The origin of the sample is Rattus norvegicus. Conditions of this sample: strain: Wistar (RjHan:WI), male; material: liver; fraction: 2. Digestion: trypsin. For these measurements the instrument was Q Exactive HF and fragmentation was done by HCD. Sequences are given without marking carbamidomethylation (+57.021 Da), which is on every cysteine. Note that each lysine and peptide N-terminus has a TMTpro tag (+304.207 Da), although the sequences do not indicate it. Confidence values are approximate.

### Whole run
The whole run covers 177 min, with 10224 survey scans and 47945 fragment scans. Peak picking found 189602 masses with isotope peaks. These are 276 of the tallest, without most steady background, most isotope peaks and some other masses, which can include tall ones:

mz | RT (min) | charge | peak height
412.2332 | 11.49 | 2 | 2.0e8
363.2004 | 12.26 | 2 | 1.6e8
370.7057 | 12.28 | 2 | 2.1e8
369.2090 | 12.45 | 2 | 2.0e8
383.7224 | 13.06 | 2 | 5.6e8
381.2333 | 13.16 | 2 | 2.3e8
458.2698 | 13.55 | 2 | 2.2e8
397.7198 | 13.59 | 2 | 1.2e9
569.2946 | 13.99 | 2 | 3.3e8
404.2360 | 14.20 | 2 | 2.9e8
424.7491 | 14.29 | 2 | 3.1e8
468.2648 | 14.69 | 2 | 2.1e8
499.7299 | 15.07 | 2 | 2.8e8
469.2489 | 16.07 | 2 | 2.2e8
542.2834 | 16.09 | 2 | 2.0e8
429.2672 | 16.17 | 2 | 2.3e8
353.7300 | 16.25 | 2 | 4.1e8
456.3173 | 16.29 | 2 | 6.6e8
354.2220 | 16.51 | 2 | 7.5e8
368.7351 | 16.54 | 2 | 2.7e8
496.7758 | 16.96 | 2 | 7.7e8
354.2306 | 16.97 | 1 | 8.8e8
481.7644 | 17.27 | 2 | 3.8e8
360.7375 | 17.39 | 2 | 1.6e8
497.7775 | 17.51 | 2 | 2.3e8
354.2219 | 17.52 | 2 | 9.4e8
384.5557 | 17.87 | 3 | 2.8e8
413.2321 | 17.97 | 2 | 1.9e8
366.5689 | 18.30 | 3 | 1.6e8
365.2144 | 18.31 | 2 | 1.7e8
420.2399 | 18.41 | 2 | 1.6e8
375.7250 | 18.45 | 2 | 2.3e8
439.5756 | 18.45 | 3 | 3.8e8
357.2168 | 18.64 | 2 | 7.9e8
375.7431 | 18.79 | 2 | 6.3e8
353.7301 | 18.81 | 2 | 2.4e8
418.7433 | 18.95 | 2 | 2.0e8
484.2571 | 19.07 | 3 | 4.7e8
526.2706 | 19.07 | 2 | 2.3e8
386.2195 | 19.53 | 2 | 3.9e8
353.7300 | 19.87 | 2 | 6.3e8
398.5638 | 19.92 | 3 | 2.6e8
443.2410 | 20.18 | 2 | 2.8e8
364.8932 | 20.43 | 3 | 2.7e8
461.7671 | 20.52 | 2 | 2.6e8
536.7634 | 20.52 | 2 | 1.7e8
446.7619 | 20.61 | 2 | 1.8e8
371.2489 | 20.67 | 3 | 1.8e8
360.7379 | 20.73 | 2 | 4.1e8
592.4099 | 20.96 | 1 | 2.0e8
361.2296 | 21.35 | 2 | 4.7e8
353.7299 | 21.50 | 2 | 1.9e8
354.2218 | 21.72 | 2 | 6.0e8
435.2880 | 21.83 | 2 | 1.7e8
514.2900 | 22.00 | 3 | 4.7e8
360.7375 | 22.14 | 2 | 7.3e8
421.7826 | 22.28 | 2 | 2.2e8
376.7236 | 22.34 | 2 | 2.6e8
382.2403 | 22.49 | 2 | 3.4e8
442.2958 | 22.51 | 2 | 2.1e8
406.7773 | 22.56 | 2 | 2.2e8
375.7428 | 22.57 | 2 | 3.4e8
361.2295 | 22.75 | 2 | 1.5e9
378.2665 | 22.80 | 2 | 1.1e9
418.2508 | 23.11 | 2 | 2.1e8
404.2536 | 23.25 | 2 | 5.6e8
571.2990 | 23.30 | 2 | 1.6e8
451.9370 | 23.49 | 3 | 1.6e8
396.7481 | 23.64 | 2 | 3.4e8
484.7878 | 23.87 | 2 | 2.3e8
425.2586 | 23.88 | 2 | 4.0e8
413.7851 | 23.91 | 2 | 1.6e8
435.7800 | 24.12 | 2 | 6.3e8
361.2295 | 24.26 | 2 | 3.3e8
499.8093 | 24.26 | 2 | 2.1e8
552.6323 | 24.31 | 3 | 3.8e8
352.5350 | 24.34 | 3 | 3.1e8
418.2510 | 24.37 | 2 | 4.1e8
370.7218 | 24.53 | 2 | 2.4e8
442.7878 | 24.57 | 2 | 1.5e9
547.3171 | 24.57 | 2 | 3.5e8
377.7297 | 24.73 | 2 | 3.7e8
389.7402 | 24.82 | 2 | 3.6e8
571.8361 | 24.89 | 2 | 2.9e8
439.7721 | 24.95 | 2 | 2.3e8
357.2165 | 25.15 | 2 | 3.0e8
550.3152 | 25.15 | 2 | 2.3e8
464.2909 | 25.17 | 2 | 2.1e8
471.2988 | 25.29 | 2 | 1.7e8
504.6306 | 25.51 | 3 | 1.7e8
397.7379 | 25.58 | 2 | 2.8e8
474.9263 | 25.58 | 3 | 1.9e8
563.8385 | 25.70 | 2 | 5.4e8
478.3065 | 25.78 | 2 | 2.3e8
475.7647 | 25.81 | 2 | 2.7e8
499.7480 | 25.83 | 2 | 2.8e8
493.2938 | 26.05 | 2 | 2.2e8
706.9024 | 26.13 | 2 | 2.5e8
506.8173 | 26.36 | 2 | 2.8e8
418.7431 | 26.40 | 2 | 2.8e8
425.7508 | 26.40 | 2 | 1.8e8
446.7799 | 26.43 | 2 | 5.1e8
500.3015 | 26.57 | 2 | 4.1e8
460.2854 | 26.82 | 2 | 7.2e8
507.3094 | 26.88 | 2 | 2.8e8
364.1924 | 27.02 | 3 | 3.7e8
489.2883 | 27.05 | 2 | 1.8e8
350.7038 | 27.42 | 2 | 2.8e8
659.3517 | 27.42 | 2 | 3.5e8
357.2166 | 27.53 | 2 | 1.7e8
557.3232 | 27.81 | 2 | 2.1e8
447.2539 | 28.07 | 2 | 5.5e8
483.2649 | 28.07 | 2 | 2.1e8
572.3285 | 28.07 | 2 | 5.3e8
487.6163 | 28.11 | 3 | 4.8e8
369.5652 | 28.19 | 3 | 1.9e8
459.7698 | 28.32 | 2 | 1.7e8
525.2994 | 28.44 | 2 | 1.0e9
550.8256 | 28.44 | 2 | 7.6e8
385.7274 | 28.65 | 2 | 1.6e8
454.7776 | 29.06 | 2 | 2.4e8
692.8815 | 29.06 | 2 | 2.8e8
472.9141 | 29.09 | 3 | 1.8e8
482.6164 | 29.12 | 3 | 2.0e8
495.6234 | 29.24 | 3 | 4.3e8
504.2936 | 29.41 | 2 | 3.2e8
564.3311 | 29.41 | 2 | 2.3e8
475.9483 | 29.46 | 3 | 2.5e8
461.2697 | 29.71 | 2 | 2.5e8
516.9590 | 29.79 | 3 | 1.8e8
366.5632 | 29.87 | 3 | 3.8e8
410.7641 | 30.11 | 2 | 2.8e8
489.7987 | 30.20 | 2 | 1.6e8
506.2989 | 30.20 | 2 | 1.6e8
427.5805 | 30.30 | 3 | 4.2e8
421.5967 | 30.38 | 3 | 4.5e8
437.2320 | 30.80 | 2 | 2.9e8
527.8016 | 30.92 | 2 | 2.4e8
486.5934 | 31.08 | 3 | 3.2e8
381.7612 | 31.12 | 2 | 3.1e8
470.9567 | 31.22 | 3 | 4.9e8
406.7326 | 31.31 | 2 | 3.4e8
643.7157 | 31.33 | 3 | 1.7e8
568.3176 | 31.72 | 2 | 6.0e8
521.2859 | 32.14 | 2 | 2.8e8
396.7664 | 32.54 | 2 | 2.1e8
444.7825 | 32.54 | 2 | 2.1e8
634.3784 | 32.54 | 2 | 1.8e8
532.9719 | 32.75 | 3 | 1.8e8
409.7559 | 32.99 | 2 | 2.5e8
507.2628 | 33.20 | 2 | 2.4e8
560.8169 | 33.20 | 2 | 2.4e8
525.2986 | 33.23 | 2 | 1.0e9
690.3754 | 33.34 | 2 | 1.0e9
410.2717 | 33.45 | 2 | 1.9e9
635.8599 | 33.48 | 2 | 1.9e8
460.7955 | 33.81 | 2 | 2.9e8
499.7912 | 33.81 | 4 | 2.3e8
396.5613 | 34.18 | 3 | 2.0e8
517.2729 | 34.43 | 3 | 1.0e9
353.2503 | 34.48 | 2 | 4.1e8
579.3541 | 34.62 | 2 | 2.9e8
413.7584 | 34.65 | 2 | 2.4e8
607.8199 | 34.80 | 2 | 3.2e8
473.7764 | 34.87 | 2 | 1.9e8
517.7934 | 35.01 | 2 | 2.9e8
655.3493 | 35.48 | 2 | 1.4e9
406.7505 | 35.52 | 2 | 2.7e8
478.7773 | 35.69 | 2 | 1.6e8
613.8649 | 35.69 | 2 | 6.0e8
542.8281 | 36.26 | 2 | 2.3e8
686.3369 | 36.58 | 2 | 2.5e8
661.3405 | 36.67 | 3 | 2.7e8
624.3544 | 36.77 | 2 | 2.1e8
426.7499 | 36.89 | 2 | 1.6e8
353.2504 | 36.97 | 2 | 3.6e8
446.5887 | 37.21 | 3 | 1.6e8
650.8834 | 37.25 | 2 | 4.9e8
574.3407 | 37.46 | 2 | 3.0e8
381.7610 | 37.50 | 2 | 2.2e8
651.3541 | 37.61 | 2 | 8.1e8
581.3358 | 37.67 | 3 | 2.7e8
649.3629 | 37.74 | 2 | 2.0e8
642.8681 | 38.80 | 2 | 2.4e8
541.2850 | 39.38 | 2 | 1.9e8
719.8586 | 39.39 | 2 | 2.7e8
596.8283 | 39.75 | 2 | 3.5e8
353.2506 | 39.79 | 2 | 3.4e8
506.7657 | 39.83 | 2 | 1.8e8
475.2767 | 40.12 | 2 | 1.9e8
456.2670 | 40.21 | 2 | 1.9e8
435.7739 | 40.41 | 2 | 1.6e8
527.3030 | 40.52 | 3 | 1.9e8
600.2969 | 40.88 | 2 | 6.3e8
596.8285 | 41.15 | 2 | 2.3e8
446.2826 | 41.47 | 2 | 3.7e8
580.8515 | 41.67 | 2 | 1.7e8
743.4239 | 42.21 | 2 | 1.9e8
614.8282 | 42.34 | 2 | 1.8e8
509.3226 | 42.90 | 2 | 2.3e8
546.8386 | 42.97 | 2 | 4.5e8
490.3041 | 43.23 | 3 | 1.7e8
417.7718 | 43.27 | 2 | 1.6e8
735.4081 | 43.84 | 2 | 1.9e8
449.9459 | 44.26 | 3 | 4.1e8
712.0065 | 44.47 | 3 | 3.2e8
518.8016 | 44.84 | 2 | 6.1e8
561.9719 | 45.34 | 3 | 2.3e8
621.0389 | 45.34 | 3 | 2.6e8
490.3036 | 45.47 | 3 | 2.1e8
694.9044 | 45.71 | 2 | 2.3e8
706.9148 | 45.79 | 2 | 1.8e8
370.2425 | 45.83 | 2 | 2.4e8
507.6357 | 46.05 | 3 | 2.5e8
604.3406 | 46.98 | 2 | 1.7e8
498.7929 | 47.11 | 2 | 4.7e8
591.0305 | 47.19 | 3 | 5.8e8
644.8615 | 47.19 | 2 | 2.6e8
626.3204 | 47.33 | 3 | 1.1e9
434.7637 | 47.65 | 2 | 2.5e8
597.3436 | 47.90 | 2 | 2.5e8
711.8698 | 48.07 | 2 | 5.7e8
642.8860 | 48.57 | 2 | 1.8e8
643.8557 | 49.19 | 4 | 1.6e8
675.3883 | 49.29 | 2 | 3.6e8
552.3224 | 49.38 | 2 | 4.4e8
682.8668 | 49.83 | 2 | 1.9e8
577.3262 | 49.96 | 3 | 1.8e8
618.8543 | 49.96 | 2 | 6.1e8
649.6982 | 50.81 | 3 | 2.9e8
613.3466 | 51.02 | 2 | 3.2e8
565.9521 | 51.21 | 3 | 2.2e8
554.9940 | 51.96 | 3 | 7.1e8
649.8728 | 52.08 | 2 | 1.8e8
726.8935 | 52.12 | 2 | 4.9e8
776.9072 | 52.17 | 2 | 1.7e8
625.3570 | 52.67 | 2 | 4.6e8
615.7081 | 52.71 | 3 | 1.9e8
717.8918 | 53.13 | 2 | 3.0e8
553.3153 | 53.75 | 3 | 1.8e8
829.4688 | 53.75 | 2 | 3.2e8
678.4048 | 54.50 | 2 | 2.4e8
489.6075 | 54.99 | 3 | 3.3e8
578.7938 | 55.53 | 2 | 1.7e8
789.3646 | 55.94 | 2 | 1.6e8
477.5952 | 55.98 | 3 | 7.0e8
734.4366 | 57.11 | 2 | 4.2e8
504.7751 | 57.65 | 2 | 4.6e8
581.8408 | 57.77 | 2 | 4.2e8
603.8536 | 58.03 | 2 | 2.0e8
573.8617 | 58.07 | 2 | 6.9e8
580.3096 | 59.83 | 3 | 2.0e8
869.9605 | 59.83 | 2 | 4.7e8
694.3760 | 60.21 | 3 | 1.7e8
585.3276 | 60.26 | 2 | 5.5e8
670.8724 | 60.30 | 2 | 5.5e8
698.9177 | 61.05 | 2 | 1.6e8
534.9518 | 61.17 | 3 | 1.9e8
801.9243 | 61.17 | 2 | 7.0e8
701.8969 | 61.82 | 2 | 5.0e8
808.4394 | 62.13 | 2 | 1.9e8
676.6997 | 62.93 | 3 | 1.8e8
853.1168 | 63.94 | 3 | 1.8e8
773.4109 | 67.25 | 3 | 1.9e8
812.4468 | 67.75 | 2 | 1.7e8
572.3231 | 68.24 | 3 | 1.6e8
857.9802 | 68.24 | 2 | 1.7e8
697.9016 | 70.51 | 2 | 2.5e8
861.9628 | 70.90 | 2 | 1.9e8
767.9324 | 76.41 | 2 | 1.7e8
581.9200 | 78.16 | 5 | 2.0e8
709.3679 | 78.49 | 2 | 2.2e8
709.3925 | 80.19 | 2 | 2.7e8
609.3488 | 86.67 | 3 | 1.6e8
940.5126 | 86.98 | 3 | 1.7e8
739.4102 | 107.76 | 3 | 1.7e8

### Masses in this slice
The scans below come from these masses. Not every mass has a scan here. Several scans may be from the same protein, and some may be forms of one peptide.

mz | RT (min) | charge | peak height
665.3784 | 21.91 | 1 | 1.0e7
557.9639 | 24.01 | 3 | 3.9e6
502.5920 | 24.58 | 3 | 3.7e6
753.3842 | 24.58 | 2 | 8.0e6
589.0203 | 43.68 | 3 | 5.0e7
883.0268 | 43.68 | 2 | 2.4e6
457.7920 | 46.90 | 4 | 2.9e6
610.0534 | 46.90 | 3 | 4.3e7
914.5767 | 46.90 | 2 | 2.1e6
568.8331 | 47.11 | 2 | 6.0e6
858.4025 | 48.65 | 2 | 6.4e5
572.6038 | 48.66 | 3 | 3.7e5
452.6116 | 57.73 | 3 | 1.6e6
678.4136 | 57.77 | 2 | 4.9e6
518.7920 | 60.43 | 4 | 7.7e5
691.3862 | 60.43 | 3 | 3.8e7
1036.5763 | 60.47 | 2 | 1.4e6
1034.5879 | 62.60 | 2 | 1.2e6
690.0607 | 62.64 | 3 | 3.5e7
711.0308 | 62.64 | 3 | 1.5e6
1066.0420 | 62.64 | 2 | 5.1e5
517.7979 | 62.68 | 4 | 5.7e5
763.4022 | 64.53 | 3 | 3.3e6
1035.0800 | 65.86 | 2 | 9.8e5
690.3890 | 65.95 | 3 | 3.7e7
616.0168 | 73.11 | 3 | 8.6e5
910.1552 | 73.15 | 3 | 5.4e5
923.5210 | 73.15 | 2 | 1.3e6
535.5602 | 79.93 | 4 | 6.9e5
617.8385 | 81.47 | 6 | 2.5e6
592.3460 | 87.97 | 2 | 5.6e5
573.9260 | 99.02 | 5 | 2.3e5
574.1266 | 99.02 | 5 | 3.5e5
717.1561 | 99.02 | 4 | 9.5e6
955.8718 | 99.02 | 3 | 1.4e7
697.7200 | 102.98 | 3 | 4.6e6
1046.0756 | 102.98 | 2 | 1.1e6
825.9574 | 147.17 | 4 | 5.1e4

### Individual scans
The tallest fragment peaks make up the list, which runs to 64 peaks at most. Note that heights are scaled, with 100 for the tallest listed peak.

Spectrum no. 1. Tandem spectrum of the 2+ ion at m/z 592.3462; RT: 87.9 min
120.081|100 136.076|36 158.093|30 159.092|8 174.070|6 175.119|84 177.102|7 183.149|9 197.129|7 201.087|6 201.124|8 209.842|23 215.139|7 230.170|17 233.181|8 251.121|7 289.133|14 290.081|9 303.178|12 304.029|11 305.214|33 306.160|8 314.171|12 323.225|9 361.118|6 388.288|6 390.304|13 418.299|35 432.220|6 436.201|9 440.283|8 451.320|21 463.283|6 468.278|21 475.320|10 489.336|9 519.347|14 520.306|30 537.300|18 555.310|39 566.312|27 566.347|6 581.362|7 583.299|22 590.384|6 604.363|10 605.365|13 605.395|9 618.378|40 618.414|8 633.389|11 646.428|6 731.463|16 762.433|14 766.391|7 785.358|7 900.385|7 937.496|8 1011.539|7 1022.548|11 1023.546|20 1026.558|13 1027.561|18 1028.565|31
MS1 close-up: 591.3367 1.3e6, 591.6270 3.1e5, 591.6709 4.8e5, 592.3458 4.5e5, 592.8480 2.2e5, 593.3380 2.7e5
Leading candidate: IAEIFMR
Confidence in the match: almost certain
Protein: Peroxisomal 2,4-dienoyl-CoA reductase [(3E)-enoyl-CoA-producing] (Decr2, Q9Z2M4)
Peak labels: imm(F) = 120.08, y1-NH3 = 158.09, y1 = 175.12, y2-NH3 = 289.13, intact tag = 305.21, y2 = 306.16, internal AEI = 314.17, a1 = 390.30, b1 = 418.30, y3-NH3 = 436.20, b2 = 489.34, y4 = 566.31, a3 = 590.38, b3 = 618.38, b4 = 731.46, y6 = 766.39

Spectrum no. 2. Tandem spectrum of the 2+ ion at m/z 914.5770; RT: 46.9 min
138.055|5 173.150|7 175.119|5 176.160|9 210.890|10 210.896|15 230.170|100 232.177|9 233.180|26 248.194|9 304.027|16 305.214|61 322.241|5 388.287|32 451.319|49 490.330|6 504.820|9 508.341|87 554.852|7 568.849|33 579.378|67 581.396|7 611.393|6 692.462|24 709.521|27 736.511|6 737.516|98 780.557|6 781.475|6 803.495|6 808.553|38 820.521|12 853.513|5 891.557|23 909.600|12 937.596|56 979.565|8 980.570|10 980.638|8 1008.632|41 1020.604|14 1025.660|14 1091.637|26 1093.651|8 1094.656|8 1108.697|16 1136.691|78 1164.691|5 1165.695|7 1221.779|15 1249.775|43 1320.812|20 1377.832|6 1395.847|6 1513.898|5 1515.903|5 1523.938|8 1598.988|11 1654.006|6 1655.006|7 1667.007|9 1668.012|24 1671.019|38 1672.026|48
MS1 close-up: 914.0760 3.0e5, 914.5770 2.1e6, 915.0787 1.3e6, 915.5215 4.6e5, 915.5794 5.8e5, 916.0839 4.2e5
Leading candidate: KAEAQIAGK
Confidence in the match: almost certain
Protein: Aspartate aminotransferase, mitochondrial (Got2, P00507)
Peak labels: intact tag = 305.21, y1 = 451.32, y2-H2O = 490.33, b4++ = 504.82, y2 = 508.34, b5++ = 568.85, y3 = 579.38, y4 = 692.46, a1 = 709.52, b1 = 737.52, a2 = 780.56, y5-NH3 = 803.50, b2 = 808.55, y5 = 820.52, y6 = 891.56, a3 = 909.60, b3 = 937.60, a4 = 980.64, b4 = 1008.63, y7 = 1020.60, y8 = 1091.64, a5 = 1108.70, b5 = 1136.69, a6 = 1221.78, b6 = 1249.78, b7 = 1320.81, b8 = 1377.83

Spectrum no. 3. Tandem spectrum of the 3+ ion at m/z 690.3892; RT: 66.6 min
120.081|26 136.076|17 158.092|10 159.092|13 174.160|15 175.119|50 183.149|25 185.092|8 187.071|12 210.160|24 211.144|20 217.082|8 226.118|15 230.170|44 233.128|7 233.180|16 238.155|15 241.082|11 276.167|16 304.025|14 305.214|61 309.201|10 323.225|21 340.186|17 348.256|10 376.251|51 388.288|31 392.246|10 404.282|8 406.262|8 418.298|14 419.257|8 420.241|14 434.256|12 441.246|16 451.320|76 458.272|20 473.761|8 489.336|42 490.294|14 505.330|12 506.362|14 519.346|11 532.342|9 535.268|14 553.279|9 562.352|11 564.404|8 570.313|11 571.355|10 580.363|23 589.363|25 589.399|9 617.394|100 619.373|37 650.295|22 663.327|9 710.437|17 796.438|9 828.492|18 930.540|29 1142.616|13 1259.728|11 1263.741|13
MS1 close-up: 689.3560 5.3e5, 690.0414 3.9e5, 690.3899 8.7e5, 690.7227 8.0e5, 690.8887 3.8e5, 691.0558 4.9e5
Leading candidate: DDN[Deamidated]GKPYVLPSVR
Confidence in the match: almost certain
Protein: Aspartate aminotransferase, mitochondrial (Got2, P00507)
Peak labels: imm(Y) = 136.08, y1-NH3 = 158.09, y1 = 175.12, intact tag = 305.21, a1 = 392.25, b1 = 420.24, y4-NH3 = 441.25, y4 = 458.27, b2 = 535.27, b5++ = 570.31, y5 = 571.36, b3 = 650.30, y10++ = 710.44, y8 = 930.54

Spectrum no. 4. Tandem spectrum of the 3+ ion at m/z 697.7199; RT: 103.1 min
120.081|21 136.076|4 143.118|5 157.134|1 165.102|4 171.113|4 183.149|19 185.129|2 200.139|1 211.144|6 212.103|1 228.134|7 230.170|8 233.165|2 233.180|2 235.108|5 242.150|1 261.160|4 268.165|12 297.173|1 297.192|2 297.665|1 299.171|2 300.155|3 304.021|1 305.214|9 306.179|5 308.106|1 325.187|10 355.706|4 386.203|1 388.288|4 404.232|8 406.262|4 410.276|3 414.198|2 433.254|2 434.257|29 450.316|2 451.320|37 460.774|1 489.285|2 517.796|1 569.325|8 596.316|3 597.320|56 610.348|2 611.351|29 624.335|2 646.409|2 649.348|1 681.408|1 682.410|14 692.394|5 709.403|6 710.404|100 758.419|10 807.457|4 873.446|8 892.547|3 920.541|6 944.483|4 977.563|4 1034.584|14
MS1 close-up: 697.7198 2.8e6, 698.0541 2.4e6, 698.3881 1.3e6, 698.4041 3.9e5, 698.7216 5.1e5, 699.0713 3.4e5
Leading candidate: EYLPIGGLADFCK
Confidence in the match: almost certain
Protein: Aspartate aminotransferase, mitochondrial (Got2, P00507)
Peak labels: imm(F) = 120.08, imm(Y) = 136.08, internal IG-CO = 143.12, internal LA-CO = 157.13, internal IG = 171.11, internal LP-CO = 183.15, internal LA = 185.13, internal LP = 211.14, internal IGG = 228.13, internal GLA = 242.15, internal PIG = 268.17, y2-NH3++ = 297.67, internal GGLA = 299.17, internal LAD = 300.16, intact tag = 305.21, y2++ = 306.18, internal FC = 308.11, internal PIGG = 325.19, a1 = 406.26, b1 = 434.26, y1 = 451.32, a2 = 569.33, b2 = 597.32, y2 = 611.35, a3 = 682.41, b3-H2O = 692.39, b3 = 710.40, y3 = 758.42, b4 = 807.46, y4 = 873.45, a5 = 892.55, b5 = 920.54, y5 = 944.48, b6 = 977.56, b7 = 1034.58

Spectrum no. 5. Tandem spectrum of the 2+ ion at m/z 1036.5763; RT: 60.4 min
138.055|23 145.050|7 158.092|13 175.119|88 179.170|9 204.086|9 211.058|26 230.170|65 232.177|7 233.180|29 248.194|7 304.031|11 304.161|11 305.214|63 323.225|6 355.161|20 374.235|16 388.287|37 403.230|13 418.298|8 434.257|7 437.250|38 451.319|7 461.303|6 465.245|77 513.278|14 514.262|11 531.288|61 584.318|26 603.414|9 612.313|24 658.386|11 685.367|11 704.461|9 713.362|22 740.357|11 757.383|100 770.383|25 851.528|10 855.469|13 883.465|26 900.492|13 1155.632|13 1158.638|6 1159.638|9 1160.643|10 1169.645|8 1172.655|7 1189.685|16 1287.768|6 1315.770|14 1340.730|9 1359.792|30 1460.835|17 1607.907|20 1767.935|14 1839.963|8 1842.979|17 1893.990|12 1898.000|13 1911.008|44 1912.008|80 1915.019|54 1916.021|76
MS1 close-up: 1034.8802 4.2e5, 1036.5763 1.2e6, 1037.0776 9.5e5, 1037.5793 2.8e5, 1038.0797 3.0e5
Leading candidate: CFTGLKPEQVER
Confidence in the match: almost certain
Protein: Aspartate aminotransferase, mitochondrial (Got2, P00507)
Peak labels: y1-NH3 = 158.09, y1 = 175.12, y2 = 304.16, intact tag = 305.21, internal PEQ = 355.16, y3 = 403.23, a1 = 437.25, b1 = 465.25, y4-H2O = 513.28, y4-NH3 = 514.26, y4 = 531.29, a2 = 584.32, internal GLK = 603.41, b2 = 612.31, b6++ = 658.39, a3 = 685.37, internal TGLK = 704.46, b3 = 713.36, y6-NH3 = 740.36, y6 = 757.38, b4 = 770.38, a5 = 855.47, b5 = 883.47, y7-NH3 = 1172.66, y7 = 1189.69, a6 = 1287.77, b6 = 1315.77, y9 = 1359.79, y10 = 1460.84, y11 = 1607.91

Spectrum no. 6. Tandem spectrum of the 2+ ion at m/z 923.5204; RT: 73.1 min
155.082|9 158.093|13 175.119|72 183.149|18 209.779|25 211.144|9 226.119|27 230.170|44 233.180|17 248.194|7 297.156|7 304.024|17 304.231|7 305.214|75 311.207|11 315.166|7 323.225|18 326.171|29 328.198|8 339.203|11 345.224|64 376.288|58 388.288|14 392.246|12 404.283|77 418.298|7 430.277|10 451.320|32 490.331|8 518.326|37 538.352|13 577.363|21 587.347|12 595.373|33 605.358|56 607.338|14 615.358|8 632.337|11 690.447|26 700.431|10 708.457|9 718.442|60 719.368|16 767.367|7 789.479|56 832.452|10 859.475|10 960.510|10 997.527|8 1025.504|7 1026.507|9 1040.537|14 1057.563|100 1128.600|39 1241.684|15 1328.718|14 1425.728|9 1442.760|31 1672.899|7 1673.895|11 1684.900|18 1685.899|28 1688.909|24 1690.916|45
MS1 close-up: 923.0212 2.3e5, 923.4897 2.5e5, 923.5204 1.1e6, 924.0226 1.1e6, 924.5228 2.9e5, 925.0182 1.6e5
Leading candidate: VNSLAPGAISGTEGLR
Confidence in the match: almost certain
Protein: Peroxisomal 2,4-dienoyl-CoA reductase [(3E)-enoyl-CoA-producing] (Decr2, Q9Z2M4)
Peak labels: internal PG = 155.08, y1-NH3 = 158.09, y1 = 175.12, internal APG = 226.12, internal APGA = 297.16, intact tag = 305.21, internal NSL = 315.17, y3-NH3 = 328.20, internal LAPG = 339.20, y3 = 345.22, a1 = 376.29, b1 = 404.28, a2 = 490.33, b2 = 518.33, a3 = 577.36, b3-H2O = 587.35, b3 = 605.36, y6 = 632.34, a4 = 690.45, b4-H2O = 700.43, b4 = 718.44, y7 = 719.37, b5 = 789.48, y8 = 832.45, y10 = 960.51, y11-NH3 = 1040.54, y11 = 1057.56, y12 = 1128.60, y13 = 1241.68, y14 = 1328.72, y15-NH3 = 1425.73, y15 = 1442.76

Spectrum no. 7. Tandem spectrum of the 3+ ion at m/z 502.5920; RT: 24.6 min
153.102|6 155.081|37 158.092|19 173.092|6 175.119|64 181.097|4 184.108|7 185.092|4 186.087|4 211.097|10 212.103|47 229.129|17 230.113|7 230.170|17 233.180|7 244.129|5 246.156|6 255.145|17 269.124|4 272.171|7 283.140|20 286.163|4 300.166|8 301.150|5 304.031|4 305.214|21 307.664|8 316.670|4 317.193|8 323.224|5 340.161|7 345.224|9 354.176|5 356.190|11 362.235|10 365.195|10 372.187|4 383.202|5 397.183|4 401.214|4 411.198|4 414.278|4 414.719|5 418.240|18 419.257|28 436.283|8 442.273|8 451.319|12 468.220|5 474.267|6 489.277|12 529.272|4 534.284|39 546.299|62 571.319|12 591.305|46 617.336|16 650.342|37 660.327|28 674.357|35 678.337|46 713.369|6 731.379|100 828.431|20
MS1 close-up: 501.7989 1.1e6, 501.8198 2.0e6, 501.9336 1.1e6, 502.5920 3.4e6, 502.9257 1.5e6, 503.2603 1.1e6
Leading candidate: GGDGSPGGAGATAAR
Confidence in the match: almost certain
Protein: Membrane-associated progesterone receptor component 2 (Pgrmc2, Q5XIU9)
Peak labels: internal PG = 155.08, y1-NH3 = 158.09, internal AT = 173.09, y1 = 175.12, internal SP = 185.09, internal GGA = 186.09, internal PGG = 212.10, y2-NH3 = 229.13, internal GAT = 230.11, internal ATA = 244.13, y2 = 246.16, internal PGGA = 283.14, y3-NH3 = 300.17, internal AGAT = 301.15, intact tag = 305.21, y3 = 317.19, internal PGGAG = 340.16, b1 = 362.24, y4-NH3 = 401.21, internal PGGAGA = 411.20, y10++ = 414.72, y4 = 418.24, b2 = 419.26, y5 = 489.28, y6-NH3 = 529.27, b3 = 534.28, y6 = 546.30, b4 = 591.31, y7 = 617.34, a5 = 650.34, b5-H2O = 660.33, y8 = 674.36, b5 = 678.34, y9-H2O = 713.37, y9 = 731.38, y10 = 828.43

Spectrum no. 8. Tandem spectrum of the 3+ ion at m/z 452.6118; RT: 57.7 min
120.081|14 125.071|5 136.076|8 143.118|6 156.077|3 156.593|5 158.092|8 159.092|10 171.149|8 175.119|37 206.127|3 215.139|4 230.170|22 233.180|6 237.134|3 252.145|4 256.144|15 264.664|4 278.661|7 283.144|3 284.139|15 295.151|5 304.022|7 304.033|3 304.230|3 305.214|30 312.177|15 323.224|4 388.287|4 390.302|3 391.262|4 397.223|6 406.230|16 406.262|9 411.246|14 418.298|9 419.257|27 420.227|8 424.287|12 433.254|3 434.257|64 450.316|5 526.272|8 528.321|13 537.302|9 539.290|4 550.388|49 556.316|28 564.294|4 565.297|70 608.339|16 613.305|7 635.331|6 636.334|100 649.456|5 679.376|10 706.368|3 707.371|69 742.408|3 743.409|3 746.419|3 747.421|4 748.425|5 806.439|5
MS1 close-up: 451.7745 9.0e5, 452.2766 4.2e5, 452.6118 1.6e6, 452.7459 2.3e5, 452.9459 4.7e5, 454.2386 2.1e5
Leading candidate: EMAAVVK
Confidence in the match: highly likely
Protein: Aspartate aminotransferase, mitochondrial (Got2, P00507)
Peak labels: intact tag = 305.21, a1 = 406.26, b1 = 434.26, a2 = 537.30, y2 = 550.39, b2 = 565.30, a3 = 608.34, b3 = 636.33, y3 = 649.46, a4 = 679.38, b4 = 707.37, b5 = 806.44

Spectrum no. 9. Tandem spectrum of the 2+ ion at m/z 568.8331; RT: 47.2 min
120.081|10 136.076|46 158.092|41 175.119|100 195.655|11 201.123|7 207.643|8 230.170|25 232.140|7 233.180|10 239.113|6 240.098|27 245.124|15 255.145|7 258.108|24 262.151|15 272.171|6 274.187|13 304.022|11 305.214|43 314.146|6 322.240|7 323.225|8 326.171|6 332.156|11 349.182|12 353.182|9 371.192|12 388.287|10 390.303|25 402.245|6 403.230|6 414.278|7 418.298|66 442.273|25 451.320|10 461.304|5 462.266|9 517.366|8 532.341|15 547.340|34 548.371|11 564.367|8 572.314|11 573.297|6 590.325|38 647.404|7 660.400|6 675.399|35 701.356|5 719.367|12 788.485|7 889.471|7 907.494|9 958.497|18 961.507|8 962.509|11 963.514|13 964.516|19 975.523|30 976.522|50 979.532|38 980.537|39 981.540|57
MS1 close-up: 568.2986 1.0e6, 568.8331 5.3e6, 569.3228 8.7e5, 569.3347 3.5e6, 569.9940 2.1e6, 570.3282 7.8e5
Leading candidate: IEQLSSR
Confidence in the match: almost certain
Protein: Endoribonuclease LACTB2 (Lactb2, Q561R9)
Peak labels: y1-NH3 = 158.09, y1 = 175.12, y2-NH3 = 245.12, y2 = 262.15, intact tag = 305.21, y3-NH3 = 332.16, y3 = 349.18, internal EQL-H2O = 353.18, internal EQL = 371.19, a1 = 390.30, b1 = 418.30, y4 = 462.27, b2 = 547.34, y5-H2O = 572.31, y5-NH3 = 573.30, y5 = 590.33, a3 = 647.40, b3 = 675.40, y6-H2O = 701.36, y6 = 719.37, b4 = 788.49

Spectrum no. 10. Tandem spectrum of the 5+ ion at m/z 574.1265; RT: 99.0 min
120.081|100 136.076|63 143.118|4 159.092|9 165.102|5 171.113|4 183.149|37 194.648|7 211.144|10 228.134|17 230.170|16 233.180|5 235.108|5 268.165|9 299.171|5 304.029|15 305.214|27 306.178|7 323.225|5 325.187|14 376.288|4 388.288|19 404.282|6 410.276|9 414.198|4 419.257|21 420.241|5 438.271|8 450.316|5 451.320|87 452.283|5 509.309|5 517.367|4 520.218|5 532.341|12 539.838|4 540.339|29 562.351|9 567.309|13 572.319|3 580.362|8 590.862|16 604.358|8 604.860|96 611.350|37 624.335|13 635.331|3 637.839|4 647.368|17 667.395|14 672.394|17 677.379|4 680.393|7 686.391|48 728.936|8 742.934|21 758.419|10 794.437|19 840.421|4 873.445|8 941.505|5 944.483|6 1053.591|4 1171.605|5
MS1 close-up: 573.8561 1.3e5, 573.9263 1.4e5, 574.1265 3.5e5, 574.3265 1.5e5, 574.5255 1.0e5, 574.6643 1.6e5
Leading candidate: NLDKEYLPIGGLADFCK picked at isotope +1
Confidence in the match: almost certain
Protein: Aspartate aminotransferase, mitochondrial (Got2, P00507)
Peak labels: imm(F) = 120.08, imm(Y) = 136.08, internal IG-CO = 143.12, internal IG = 171.11, internal LP-CO = 183.15, internal LP = 211.14, internal IGG = 228.13, internal PIG = 268.17, internal GGLA = 299.17, intact tag = 305.21, y2++ = 306.18, internal PIGG = 325.19, b1 = 419.26, internal PIGGL = 438.27, y1 = 451.32, internal PIGGLA = 509.31, b2 = 532.34, b4++ = 540.34, internal KE = 562.35, b5++ = 604.86, y2 = 611.35, b3 = 647.37, internal DKE = 677.38, b6++ = 686.39, b7++ = 742.93, y3 = 758.42, y4 = 873.45, y5 = 944.48, y8 = 1171.61

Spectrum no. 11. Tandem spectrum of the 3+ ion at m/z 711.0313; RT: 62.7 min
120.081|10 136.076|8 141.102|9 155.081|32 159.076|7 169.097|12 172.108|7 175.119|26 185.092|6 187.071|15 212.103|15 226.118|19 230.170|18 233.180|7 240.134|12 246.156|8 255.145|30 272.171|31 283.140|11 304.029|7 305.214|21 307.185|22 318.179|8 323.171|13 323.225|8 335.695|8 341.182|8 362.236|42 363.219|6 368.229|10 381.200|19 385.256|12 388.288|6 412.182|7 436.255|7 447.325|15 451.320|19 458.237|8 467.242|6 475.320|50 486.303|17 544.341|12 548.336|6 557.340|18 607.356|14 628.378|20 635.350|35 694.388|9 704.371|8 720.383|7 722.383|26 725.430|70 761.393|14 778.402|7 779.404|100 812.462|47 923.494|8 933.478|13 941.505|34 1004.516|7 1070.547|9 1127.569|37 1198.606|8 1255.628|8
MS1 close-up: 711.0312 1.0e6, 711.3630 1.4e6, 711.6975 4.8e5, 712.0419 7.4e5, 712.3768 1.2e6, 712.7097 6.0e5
Leading candidate: GLCSGPGAGEESPAATLPR
Confidence in the match: almost certain
Protein: Membrane-associated progesterone receptor component 2 (Pgrmc2, Q5XIU9)
Peak labels: internal PA-CO = 141.10, internal GP = 155.08, internal GE-CO = 159.08, internal PA = 169.10, y1 = 175.12, internal SP = 185.09, internal GE = 187.07, internal GPG = 212.10, internal PGA = 226.12, internal PAA = 240.13, y2-NH3 = 255.15, y2 = 272.17, internal GPGA = 283.14, intact tag = 305.21, internal PAAT = 341.18, b1 = 362.24, y7++ = 363.22, y3-NH3 = 368.23, y3 = 385.26, internal PGAGE = 412.18, a2 = 447.33, b2 = 475.32, y4 = 486.30, y5 = 557.34, a3 = 607.36, y6 = 628.38, b3 = 635.35, a4 = 694.39, b4-H2O = 704.37, b4 = 722.38, y7 = 725.43, b5-H2O = 761.39, b5 = 779.40, y8 = 812.46, y9-H2O = 923.49, b7 = 933.48, y9 = 941.51, b8 = 1004.52, y10 = 1070.55, y11 = 1127.57, y12 = 1198.61, y13 = 1255.63

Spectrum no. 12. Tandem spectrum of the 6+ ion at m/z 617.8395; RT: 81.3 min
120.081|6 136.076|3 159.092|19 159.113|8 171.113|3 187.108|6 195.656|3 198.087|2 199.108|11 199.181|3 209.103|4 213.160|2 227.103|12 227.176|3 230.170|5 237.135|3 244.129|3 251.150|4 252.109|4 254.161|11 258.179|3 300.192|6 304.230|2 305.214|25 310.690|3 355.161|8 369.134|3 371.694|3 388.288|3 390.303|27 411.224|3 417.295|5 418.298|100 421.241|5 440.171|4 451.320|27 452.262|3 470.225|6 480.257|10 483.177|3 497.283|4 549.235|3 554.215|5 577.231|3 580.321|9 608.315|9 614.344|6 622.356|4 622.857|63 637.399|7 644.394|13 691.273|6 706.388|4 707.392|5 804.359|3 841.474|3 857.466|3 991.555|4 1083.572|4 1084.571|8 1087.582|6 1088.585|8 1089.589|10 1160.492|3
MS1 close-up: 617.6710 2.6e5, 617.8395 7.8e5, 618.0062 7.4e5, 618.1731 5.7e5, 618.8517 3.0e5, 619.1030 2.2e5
Leading candidate: IPEQSVLLLHACAHNPTGVDPRPEQWK picked at isotope +1
Confidence in the match: highly likely
Protein: Aspartate aminotransferase, mitochondrial (Got2, P00507)
Peak labels: imm(W) = 159.09, internal SV-CO = 159.11, internal PT-CO = 171.11, internal SV = 187.11, internal PT = 199.11, internal LL-CO = 199.18, internal HA = 209.10, internal VL = 213.16, internal PE = 227.10, internal LL = 227.18, internal LH = 251.15, internal HN = 252.11, internal PR = 254.16, internal SVL = 300.19, intact tag = 305.21, y2-NH3++ = 310.69, internal PEQ = 355.16, internal HAC = 369.13, a1 = 390.30, b1 = 418.30, internal HACA = 440.17, y1 = 451.32, internal PTGVD = 470.23, internal PRPE = 480.26, internal CAHN = 483.18, internal PRPEQ = 608.32, y7-NH3++ = 614.34, y7++ = 622.86, y2 = 637.40, b3 = 644.39, b5-H2O = 841.47, y12++ = 857.47, y5 = 991.56

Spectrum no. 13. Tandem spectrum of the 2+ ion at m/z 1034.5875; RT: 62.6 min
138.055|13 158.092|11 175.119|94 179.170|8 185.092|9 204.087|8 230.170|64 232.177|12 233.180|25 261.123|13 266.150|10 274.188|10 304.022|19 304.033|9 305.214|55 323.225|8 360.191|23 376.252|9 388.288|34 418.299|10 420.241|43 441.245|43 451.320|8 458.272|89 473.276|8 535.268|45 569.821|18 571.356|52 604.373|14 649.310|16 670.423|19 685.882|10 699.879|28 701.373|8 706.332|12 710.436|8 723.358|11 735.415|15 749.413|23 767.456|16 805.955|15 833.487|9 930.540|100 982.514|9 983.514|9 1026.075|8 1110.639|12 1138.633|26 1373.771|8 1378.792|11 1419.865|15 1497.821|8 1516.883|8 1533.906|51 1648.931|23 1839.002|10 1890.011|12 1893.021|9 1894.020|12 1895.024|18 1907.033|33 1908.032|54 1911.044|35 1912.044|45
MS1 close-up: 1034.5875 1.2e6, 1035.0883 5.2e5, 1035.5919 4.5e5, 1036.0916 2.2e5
Against scan 3, this peptide measures about 0.99 Da lighter. Shared peaks include that scan's b1, b2, y1, y4, y5, y8 and y10++. Moved by the same mass: that scan's b3 to 649.31.
Leading candidate: DDNGKPYVLPSVR
Confidence in the match: almost certain
Protein: Aspartate aminotransferase, mitochondrial (Got2, P00507)
Peak labels: y1-NH3 = 158.09, y1 = 175.12, internal PS = 185.09, internal PY = 261.12, y2 = 274.19, intact tag = 305.21, internal PYV = 360.19, b1 = 420.24, y4-NH3 = 441.25, y4 = 458.27, internal PYVL = 473.28, b2 = 535.27, y5 = 571.36, internal NGK = 604.37, b3 = 649.31, y6 = 670.42, b7++ = 699.88, b4 = 706.33, y10++ = 710.44, b8++ = 749.41, y11++ = 767.46, b9++ = 805.96, y7 = 833.49, y8 = 930.54, precursor-NH3++ = 1026.08, a5 = 1110.64, b5 = 1138.63, y10 = 1419.87, b8 = 1497.82, y11-NH3 = 1516.88, y11 = 1533.91, y12 = 1648.93

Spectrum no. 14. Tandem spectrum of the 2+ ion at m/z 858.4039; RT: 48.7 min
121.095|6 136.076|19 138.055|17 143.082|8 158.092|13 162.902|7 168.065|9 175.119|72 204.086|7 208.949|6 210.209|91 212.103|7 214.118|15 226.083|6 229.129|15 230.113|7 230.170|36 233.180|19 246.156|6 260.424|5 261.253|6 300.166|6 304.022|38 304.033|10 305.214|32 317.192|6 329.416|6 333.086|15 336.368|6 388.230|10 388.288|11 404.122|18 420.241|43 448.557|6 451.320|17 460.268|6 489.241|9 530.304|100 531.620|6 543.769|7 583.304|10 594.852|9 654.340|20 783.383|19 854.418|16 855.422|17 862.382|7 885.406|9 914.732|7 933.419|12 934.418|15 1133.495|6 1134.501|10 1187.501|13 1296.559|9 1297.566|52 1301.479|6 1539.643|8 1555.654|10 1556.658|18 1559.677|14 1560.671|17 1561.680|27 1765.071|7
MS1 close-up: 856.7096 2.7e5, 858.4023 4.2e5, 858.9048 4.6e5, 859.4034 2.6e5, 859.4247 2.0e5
Leading candidate: DYAEACGDAAAAAR
Confidence in the match: almost certain
Protein: Uncharacterized protein RGD1309188_predicted (Timm29, A6JNT6)
Peak labels: imm(Y) = 136.08, y1-NH3 = 158.09, y1 = 175.12, internal AAA = 214.12, y2-NH3 = 229.13, y2 = 246.16, y3-NH3 = 300.17, intact tag = 305.21, y3 = 317.19, internal CGD = 333.09, y4 = 388.23, internal ACGD = 404.12, b1 = 420.24, y6 = 530.30, b2 = 583.30, b3 = 654.34, b4 = 783.38, b5 = 854.42, y9 = 862.38, y10 = 933.42, y12 = 1133.50, y13 = 1296.56

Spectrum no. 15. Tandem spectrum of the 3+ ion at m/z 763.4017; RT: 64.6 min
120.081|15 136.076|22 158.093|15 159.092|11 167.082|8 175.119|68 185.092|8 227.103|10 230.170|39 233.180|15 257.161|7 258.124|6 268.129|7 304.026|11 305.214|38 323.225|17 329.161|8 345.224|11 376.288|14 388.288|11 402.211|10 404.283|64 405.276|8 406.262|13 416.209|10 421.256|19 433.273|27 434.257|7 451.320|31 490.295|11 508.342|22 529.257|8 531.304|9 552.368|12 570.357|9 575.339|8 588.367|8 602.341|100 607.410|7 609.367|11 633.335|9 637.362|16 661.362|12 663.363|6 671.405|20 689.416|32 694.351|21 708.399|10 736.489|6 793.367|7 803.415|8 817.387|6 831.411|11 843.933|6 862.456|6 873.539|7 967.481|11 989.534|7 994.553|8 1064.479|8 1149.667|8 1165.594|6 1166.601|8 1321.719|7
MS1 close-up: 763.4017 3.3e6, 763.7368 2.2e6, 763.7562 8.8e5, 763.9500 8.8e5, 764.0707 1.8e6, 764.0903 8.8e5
Leading candidate: QGFASGDGDKDAWAVR
Confidence in the match: almost certain
Protein: Aspartate aminotransferase, mitochondrial (Got2, P00507)
Peak labels: imm(F) = 120.08, y1-NH3 = 158.09, imm(W) = 159.09, y1 = 175.12, y2-NH3 = 257.16, intact tag = 305.21, internal AWA = 329.16, y3 = 345.22, a1 = 405.28, b1 = 433.27, b2 = 490.30, y4 = 531.30, y7++ = 575.34, y5 = 602.34, a3 = 609.37, b3 = 637.36, y9++ = 661.36, internal DKD = 663.36, b4 = 708.40, b11++ = 843.93, b7 = 967.48, y7 = 1149.67, y9 = 1321.72

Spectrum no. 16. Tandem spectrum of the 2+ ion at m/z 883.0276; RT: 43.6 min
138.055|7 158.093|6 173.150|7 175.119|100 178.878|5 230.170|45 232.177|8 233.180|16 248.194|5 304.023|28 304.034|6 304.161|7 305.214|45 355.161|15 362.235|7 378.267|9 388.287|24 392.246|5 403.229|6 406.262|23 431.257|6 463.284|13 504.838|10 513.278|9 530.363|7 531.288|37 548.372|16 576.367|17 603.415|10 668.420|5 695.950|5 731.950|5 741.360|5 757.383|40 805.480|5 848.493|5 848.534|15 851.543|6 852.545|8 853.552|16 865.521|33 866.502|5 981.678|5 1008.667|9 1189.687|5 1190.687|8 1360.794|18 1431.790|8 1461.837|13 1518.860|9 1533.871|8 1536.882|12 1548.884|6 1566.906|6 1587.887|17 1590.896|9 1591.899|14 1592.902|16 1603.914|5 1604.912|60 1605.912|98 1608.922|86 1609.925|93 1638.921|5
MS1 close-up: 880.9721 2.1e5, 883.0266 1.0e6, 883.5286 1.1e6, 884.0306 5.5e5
Compared with scan 5, the neutral mass is about 307.10 Da lighter. Recurring here: scan 5's y1, y2, y3, y4, y6 and y7. Shifted by that mass: scan 5's b3 to 406.26 (b1 here), b4 to 463.28 (b2 here), b5 to 576.37 (b3 here), b6 to 1008.67 (b4 here).
Leading candidate: TGLKPEQVER
Confidence in the match: almost certain
Protein: Aspartate aminotransferase, mitochondrial (Got2, P00507)
Peak labels: y1-NH3 = 158.09, y1 = 175.12, y2 = 304.16, intact tag = 305.21, internal PEQ = 355.16, a1 = 378.27, y3 = 403.23, b1 = 406.26, b2 = 463.28, y4-H2O = 513.28, y4 = 531.29, a3 = 548.37, b3 = 576.37, internal GLK = 603.42, y6 = 757.38, b4 = 1008.67, y7 = 1189.69

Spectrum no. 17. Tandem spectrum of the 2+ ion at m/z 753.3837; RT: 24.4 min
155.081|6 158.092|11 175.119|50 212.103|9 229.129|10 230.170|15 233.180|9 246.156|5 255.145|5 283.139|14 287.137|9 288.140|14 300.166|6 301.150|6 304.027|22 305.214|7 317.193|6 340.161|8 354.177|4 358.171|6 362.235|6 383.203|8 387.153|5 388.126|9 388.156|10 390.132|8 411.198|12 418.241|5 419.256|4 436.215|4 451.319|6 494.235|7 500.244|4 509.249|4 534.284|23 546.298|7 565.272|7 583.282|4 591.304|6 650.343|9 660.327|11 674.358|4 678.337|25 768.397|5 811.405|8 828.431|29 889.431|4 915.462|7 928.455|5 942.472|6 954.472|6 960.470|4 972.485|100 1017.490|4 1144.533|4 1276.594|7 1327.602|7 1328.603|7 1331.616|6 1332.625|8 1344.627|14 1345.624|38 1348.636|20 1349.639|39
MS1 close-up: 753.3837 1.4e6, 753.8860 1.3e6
Same neutral mass as scan 7, in a different charge state and at about the same time. Shared peaks include scan 7's b5, y1, y2, y3, y4, y6, y8 and y10.
Leading candidate: GGDGSPGGAGATAAR
Confidence in the match: almost certain
Protein: Membrane-associated progesterone receptor component 2 (Pgrmc2, Q5XIU9)
Peak labels: internal PG = 155.08, y1-NH3 = 158.09, y1 = 175.12, internal PGG = 212.10, y2-NH3 = 229.13, y2 = 246.16, internal PGGA = 283.14, y3-NH3 = 300.17, internal AGAT = 301.15, intact tag = 305.21, y3 = 317.19, internal PGGAG = 340.16, b1 = 362.24, internal PGGAGA = 411.20, y4 = 418.24, b2 = 419.26, b3 = 534.28, y6 = 546.30, b4 = 591.30, a5 = 650.34, b5-H2O = 660.33, y8 = 674.36, b5 = 678.34, y10-NH3 = 811.41, y10 = 828.43, b8 = 889.43, y11 = 915.46, y12-H2O = 954.47, b9 = 960.47, y12 = 972.49, b10 = 1017.49, y14 = 1144.53

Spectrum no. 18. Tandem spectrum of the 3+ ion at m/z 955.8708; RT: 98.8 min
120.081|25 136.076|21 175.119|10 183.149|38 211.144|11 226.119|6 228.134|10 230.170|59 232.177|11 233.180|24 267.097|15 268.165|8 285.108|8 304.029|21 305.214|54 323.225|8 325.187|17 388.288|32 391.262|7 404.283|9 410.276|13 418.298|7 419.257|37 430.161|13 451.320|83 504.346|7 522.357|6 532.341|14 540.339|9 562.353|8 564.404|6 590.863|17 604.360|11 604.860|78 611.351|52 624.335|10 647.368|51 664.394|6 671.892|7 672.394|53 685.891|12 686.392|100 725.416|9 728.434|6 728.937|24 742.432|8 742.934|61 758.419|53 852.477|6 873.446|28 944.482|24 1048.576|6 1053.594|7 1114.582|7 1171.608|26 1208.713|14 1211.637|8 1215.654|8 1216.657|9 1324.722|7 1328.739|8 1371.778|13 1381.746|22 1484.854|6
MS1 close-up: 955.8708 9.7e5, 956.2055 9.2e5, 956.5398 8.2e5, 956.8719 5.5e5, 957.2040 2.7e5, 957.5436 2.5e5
Compared with scan 4, the neutral mass is about 774.45 Da heavier. Shared peaks include that scan's y1, y2, y3, y4 and y5. Shifted by that mass: scan 4's b1 to 1208.71 (b5 here), b2 to 1371.78 (b6 here), b3 to 1484.85 (b7 here).
Leading candidate: NLDKEYLPIGGLADFCK
Confidence in the match: almost certain
Protein: Aspartate aminotransferase, mitochondrial (Got2, P00507)
Peak labels: imm(F) = 120.08, imm(Y) = 136.08, internal LP-CO = 183.15, internal LP = 211.14, internal IGG = 228.13, internal PIG = 268.17, intact tag = 305.21, internal PIGG = 325.19, a1 = 391.26, b1 = 419.26, y1 = 451.32, a2 = 504.35, b2 = 532.34, b4++ = 540.34, internal KE = 562.35, b5++ = 604.86, y2 = 611.35, b3 = 647.37, b6++ = 686.39, internal KEY = 725.42, b7++ = 742.93, y3 = 758.42, y4 = 873.45, y5 = 944.48, y7 = 1114.58, y8 = 1171.61, b5 = 1208.71, y16-NH3++ = 1215.65, b6 = 1371.78, y10 = 1381.75, b7 = 1484.85

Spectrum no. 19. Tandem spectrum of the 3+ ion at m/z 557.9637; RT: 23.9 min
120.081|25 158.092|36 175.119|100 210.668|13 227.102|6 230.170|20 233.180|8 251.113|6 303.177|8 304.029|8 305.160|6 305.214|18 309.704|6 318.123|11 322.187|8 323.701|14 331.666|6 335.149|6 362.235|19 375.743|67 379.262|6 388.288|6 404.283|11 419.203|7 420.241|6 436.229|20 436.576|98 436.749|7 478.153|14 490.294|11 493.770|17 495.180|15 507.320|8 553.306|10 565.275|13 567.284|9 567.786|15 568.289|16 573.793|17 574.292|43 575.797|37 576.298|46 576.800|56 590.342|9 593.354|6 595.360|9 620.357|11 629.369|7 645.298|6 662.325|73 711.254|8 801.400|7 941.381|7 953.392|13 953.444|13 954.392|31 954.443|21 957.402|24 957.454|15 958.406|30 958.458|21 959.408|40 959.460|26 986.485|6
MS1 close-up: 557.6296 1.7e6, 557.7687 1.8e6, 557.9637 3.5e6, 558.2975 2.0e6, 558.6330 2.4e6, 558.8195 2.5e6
Leading candidate: no confident match

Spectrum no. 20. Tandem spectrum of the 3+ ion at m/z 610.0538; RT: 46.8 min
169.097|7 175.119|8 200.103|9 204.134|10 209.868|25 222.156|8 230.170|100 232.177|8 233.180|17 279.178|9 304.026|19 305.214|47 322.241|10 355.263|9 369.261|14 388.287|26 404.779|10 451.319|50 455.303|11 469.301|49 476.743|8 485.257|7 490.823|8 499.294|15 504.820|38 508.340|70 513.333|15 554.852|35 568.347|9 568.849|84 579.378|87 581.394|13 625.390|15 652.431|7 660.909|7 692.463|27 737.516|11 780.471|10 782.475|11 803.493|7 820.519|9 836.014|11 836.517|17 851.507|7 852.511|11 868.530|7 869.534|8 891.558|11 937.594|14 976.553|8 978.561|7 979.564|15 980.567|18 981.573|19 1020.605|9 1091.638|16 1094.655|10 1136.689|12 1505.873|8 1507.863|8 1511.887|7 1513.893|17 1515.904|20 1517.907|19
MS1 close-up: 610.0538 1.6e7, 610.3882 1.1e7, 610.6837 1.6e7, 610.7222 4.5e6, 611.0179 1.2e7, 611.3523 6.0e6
Same neutral mass as scan 2, in a different charge state and at about the same time. The peaks in common include that scan's y1, y2, y3, y4, y5, y6, y7 and y8.
Leading candidate: KAEAQIAGK
Confidence in the match: almost certain
Protein: Aspartate aminotransferase, mitochondrial (Got2, P00507)
Peak labels: internal AQ = 200.10, intact tag = 305.21, b1++ = 369.26, b2++ = 404.78, y1 = 451.32, b3++ = 469.30, b4++ = 504.82, y2 = 508.34, b5++ = 568.85, y3 = 579.38, b6++ = 625.39, b7++ = 660.91, y4 = 692.46, b1 = 737.52, y5-NH3 = 803.49, y5 = 820.52, y6 = 891.56, b3 = 937.59, y7 = 1020.61, y8 = 1091.64, b5 = 1136.69

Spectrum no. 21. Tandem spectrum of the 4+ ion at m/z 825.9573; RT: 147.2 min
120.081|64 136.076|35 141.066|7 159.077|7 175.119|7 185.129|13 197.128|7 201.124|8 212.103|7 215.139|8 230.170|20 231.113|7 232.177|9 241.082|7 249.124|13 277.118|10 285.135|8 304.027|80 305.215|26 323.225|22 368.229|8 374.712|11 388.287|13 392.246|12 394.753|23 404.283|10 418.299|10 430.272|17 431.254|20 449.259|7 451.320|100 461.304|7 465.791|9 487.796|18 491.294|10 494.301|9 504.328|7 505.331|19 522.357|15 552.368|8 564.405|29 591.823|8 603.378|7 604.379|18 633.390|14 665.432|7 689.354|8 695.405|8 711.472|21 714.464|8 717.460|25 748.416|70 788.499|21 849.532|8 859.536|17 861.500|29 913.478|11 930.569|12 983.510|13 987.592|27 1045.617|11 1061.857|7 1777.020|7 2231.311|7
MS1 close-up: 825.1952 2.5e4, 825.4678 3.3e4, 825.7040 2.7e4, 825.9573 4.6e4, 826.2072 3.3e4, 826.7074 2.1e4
Leading candidate: no peptide assigned

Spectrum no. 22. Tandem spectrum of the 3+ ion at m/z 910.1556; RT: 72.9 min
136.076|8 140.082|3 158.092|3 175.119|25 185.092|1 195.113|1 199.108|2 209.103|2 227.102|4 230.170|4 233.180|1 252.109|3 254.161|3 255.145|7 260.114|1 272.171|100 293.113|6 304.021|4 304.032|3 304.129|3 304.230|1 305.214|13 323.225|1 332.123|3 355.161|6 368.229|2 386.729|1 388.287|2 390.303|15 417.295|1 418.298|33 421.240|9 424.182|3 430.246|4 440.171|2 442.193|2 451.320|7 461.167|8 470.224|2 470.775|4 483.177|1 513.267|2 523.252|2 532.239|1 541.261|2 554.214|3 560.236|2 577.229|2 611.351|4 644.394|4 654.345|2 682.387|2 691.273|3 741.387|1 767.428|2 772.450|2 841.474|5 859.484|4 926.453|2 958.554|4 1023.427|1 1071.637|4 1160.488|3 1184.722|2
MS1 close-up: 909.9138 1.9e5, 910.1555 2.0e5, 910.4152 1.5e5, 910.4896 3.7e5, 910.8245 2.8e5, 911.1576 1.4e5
Leading candidate: IPEQSVLLLHACAHNPTGVDPR
Confidence in the match: highly likely
Protein: Aspartate aminotransferase, mitochondrial (Got2, P00507)
Peak labels: y1-NH3 = 158.09, y1 = 175.12, internal PT = 199.11, internal HA = 209.10, internal PE = 227.10, internal HN = 252.11, y2-H2O = 254.16, y2-NH3 = 255.15, y2 = 272.17, intact tag = 305.21, internal PEQ = 355.16, a1 = 390.30, b1 = 418.30, internal HACA = 440.17, internal PEQS = 442.19, internal PTGVD = 470.22, internal CAHN = 483.18, internal PEQSV = 541.26, b3 = 644.39, internal PEQSVL = 654.35, y7 = 741.39, b4 = 772.45, b5-H2O = 841.47, b5 = 859.48, b6 = 958.55, b7 = 1071.64, b8 = 1184.72

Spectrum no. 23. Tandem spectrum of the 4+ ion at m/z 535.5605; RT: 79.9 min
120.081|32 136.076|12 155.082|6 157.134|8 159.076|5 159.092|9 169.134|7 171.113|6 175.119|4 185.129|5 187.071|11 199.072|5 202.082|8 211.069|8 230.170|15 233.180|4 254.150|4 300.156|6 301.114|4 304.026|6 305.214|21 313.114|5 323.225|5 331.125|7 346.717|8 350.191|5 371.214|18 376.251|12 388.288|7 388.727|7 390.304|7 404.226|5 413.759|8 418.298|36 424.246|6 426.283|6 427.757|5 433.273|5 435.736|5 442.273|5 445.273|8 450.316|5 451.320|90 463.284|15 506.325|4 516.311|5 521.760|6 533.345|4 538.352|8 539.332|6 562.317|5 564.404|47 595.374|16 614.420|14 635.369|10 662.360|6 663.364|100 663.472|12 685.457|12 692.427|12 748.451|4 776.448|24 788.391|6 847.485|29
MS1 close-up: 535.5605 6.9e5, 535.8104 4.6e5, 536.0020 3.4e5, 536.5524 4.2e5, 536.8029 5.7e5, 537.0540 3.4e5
Leading candidate: ASAELALGENSEVLK
Confidence in the match: almost certain
Protein: Aspartate aminotransferase, mitochondrial (Got2, P00507)
Peak labels: internal LA-CO = 157.13, internal SA = 159.08, internal LG = 171.11, internal LA = 185.13, internal GE = 187.07, internal NS = 202.08, internal LGE = 300.16, internal GEN = 301.11, intact tag = 305.21, internal ENS-H2O = 313.11, internal ENS = 331.13, b1 = 376.25, b2-H2O = 445.27, y1 = 451.32, b2 = 463.28, a3 = 506.33, b3-H2O = 516.31, y2 = 564.40, a4 = 635.37, b4 = 663.36, y3 = 663.47, a5 = 748.45, b5 = 776.45, b6 = 847.49

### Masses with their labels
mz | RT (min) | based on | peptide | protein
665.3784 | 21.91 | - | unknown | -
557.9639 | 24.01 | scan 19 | unknown | -
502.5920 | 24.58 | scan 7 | GGDGSPGGAGATAAR | Pgrmc2
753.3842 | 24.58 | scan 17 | GGDGSPGGAGATAAR | Pgrmc2
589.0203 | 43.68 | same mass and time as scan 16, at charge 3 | TGLKPEQVER | Got2
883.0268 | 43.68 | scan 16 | TGLKPEQVER | Got2
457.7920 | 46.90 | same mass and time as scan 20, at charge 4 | KAEAQIAGK | Got2
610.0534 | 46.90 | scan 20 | KAEAQIAGK | Got2
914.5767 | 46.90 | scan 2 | KAEAQIAGK | Got2
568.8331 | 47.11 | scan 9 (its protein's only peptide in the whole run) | IEQLSSR | Lactb2 (rests on one peptide)
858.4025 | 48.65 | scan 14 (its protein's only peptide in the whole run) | DYAEACGDAAAAAR | Timm29 (rests on one peptide)
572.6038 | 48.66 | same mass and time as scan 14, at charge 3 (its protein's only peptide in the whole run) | DYAEACGDAAAAAR | Timm29 (rests on one peptide)
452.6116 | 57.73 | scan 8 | EMAAVVK | Got2
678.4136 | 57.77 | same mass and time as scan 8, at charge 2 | EMAAVVK | Got2
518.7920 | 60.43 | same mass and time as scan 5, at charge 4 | CFTGLKPEQVER | Got2
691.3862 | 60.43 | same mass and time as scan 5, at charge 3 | CFTGLKPEQVER | Got2
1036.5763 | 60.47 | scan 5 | CFTGLKPEQVER | Got2
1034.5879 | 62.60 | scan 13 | DDNGKPYVLPSVR | Got2
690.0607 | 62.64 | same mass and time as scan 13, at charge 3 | DDNGKPYVLPSVR | Got2
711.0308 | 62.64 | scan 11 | GLCSGPGAGEESPAATLPR | Pgrmc2
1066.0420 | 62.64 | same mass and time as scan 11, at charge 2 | GLCSGPGAGEESPAATLPR | Pgrmc2
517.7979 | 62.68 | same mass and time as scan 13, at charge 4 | DDNGKPYVLPSVR | Got2
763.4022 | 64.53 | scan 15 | QGFASGDGDKDAWAVR | Got2
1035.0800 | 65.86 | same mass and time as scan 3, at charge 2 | DDN[Deamidated]GKPYVLPSVR | Got2
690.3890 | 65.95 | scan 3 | DDN[Deamidated]GKPYVLPSVR | Got2
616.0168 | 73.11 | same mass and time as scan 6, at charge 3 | VNSLAPGAISGTEGLR | Decr2
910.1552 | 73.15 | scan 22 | IPEQSVLLLHACAHNPTGVDPR | Got2
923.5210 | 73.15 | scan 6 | VNSLAPGAISGTEGLR | Decr2
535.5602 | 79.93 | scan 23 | ASAELALGENSEVLK | Got2
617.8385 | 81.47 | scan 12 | IPEQSVLLLHACAHNPTGVDPRPEQWK picked at isotope +1 | Got2
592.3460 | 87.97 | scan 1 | IAEIFMR | Decr2
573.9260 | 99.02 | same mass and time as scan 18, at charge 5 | NLDKEYLPIGGLADFCK | Got2
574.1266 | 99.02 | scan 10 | NLDKEYLPIGGLADFCK picked at isotope +1 | Got2
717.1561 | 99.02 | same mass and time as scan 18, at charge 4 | NLDKEYLPIGGLADFCK | Got2
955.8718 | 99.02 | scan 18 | NLDKEYLPIGGLADFCK | Got2
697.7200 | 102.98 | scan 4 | EYLPIGGLADFCK | Got2
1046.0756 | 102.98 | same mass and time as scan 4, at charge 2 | EYLPIGGLADFCK | Got2
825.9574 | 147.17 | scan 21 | unknown | -

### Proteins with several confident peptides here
- Scans 1 and 6: 2 peptides of Peroxisomal 2,4-dienoyl-CoA reductase [(3E)-enoyl-CoA-producing] (Decr2, Q9Z2M4). These scans cover residues 44-50 and 203-218 of its 292 residues.
- Scans 2, 3, 4, 5, 8, 10, 12, 13, 15, 16, 18, 20, 22 and 23: 11 peptides of Aspartate aminotransferase, mitochondrial (Got2, P00507). These scans cover residues 69-122, 201-234, 247-262 and 382-393 of its 430 residues.
- Scans 7, 11 and 17: 2 peptides of Membrane-associated progesterone receptor component 2 (Pgrmc2, Q5XIU9). These scans cover residues 20-34 and 73-91 of its 217 residues.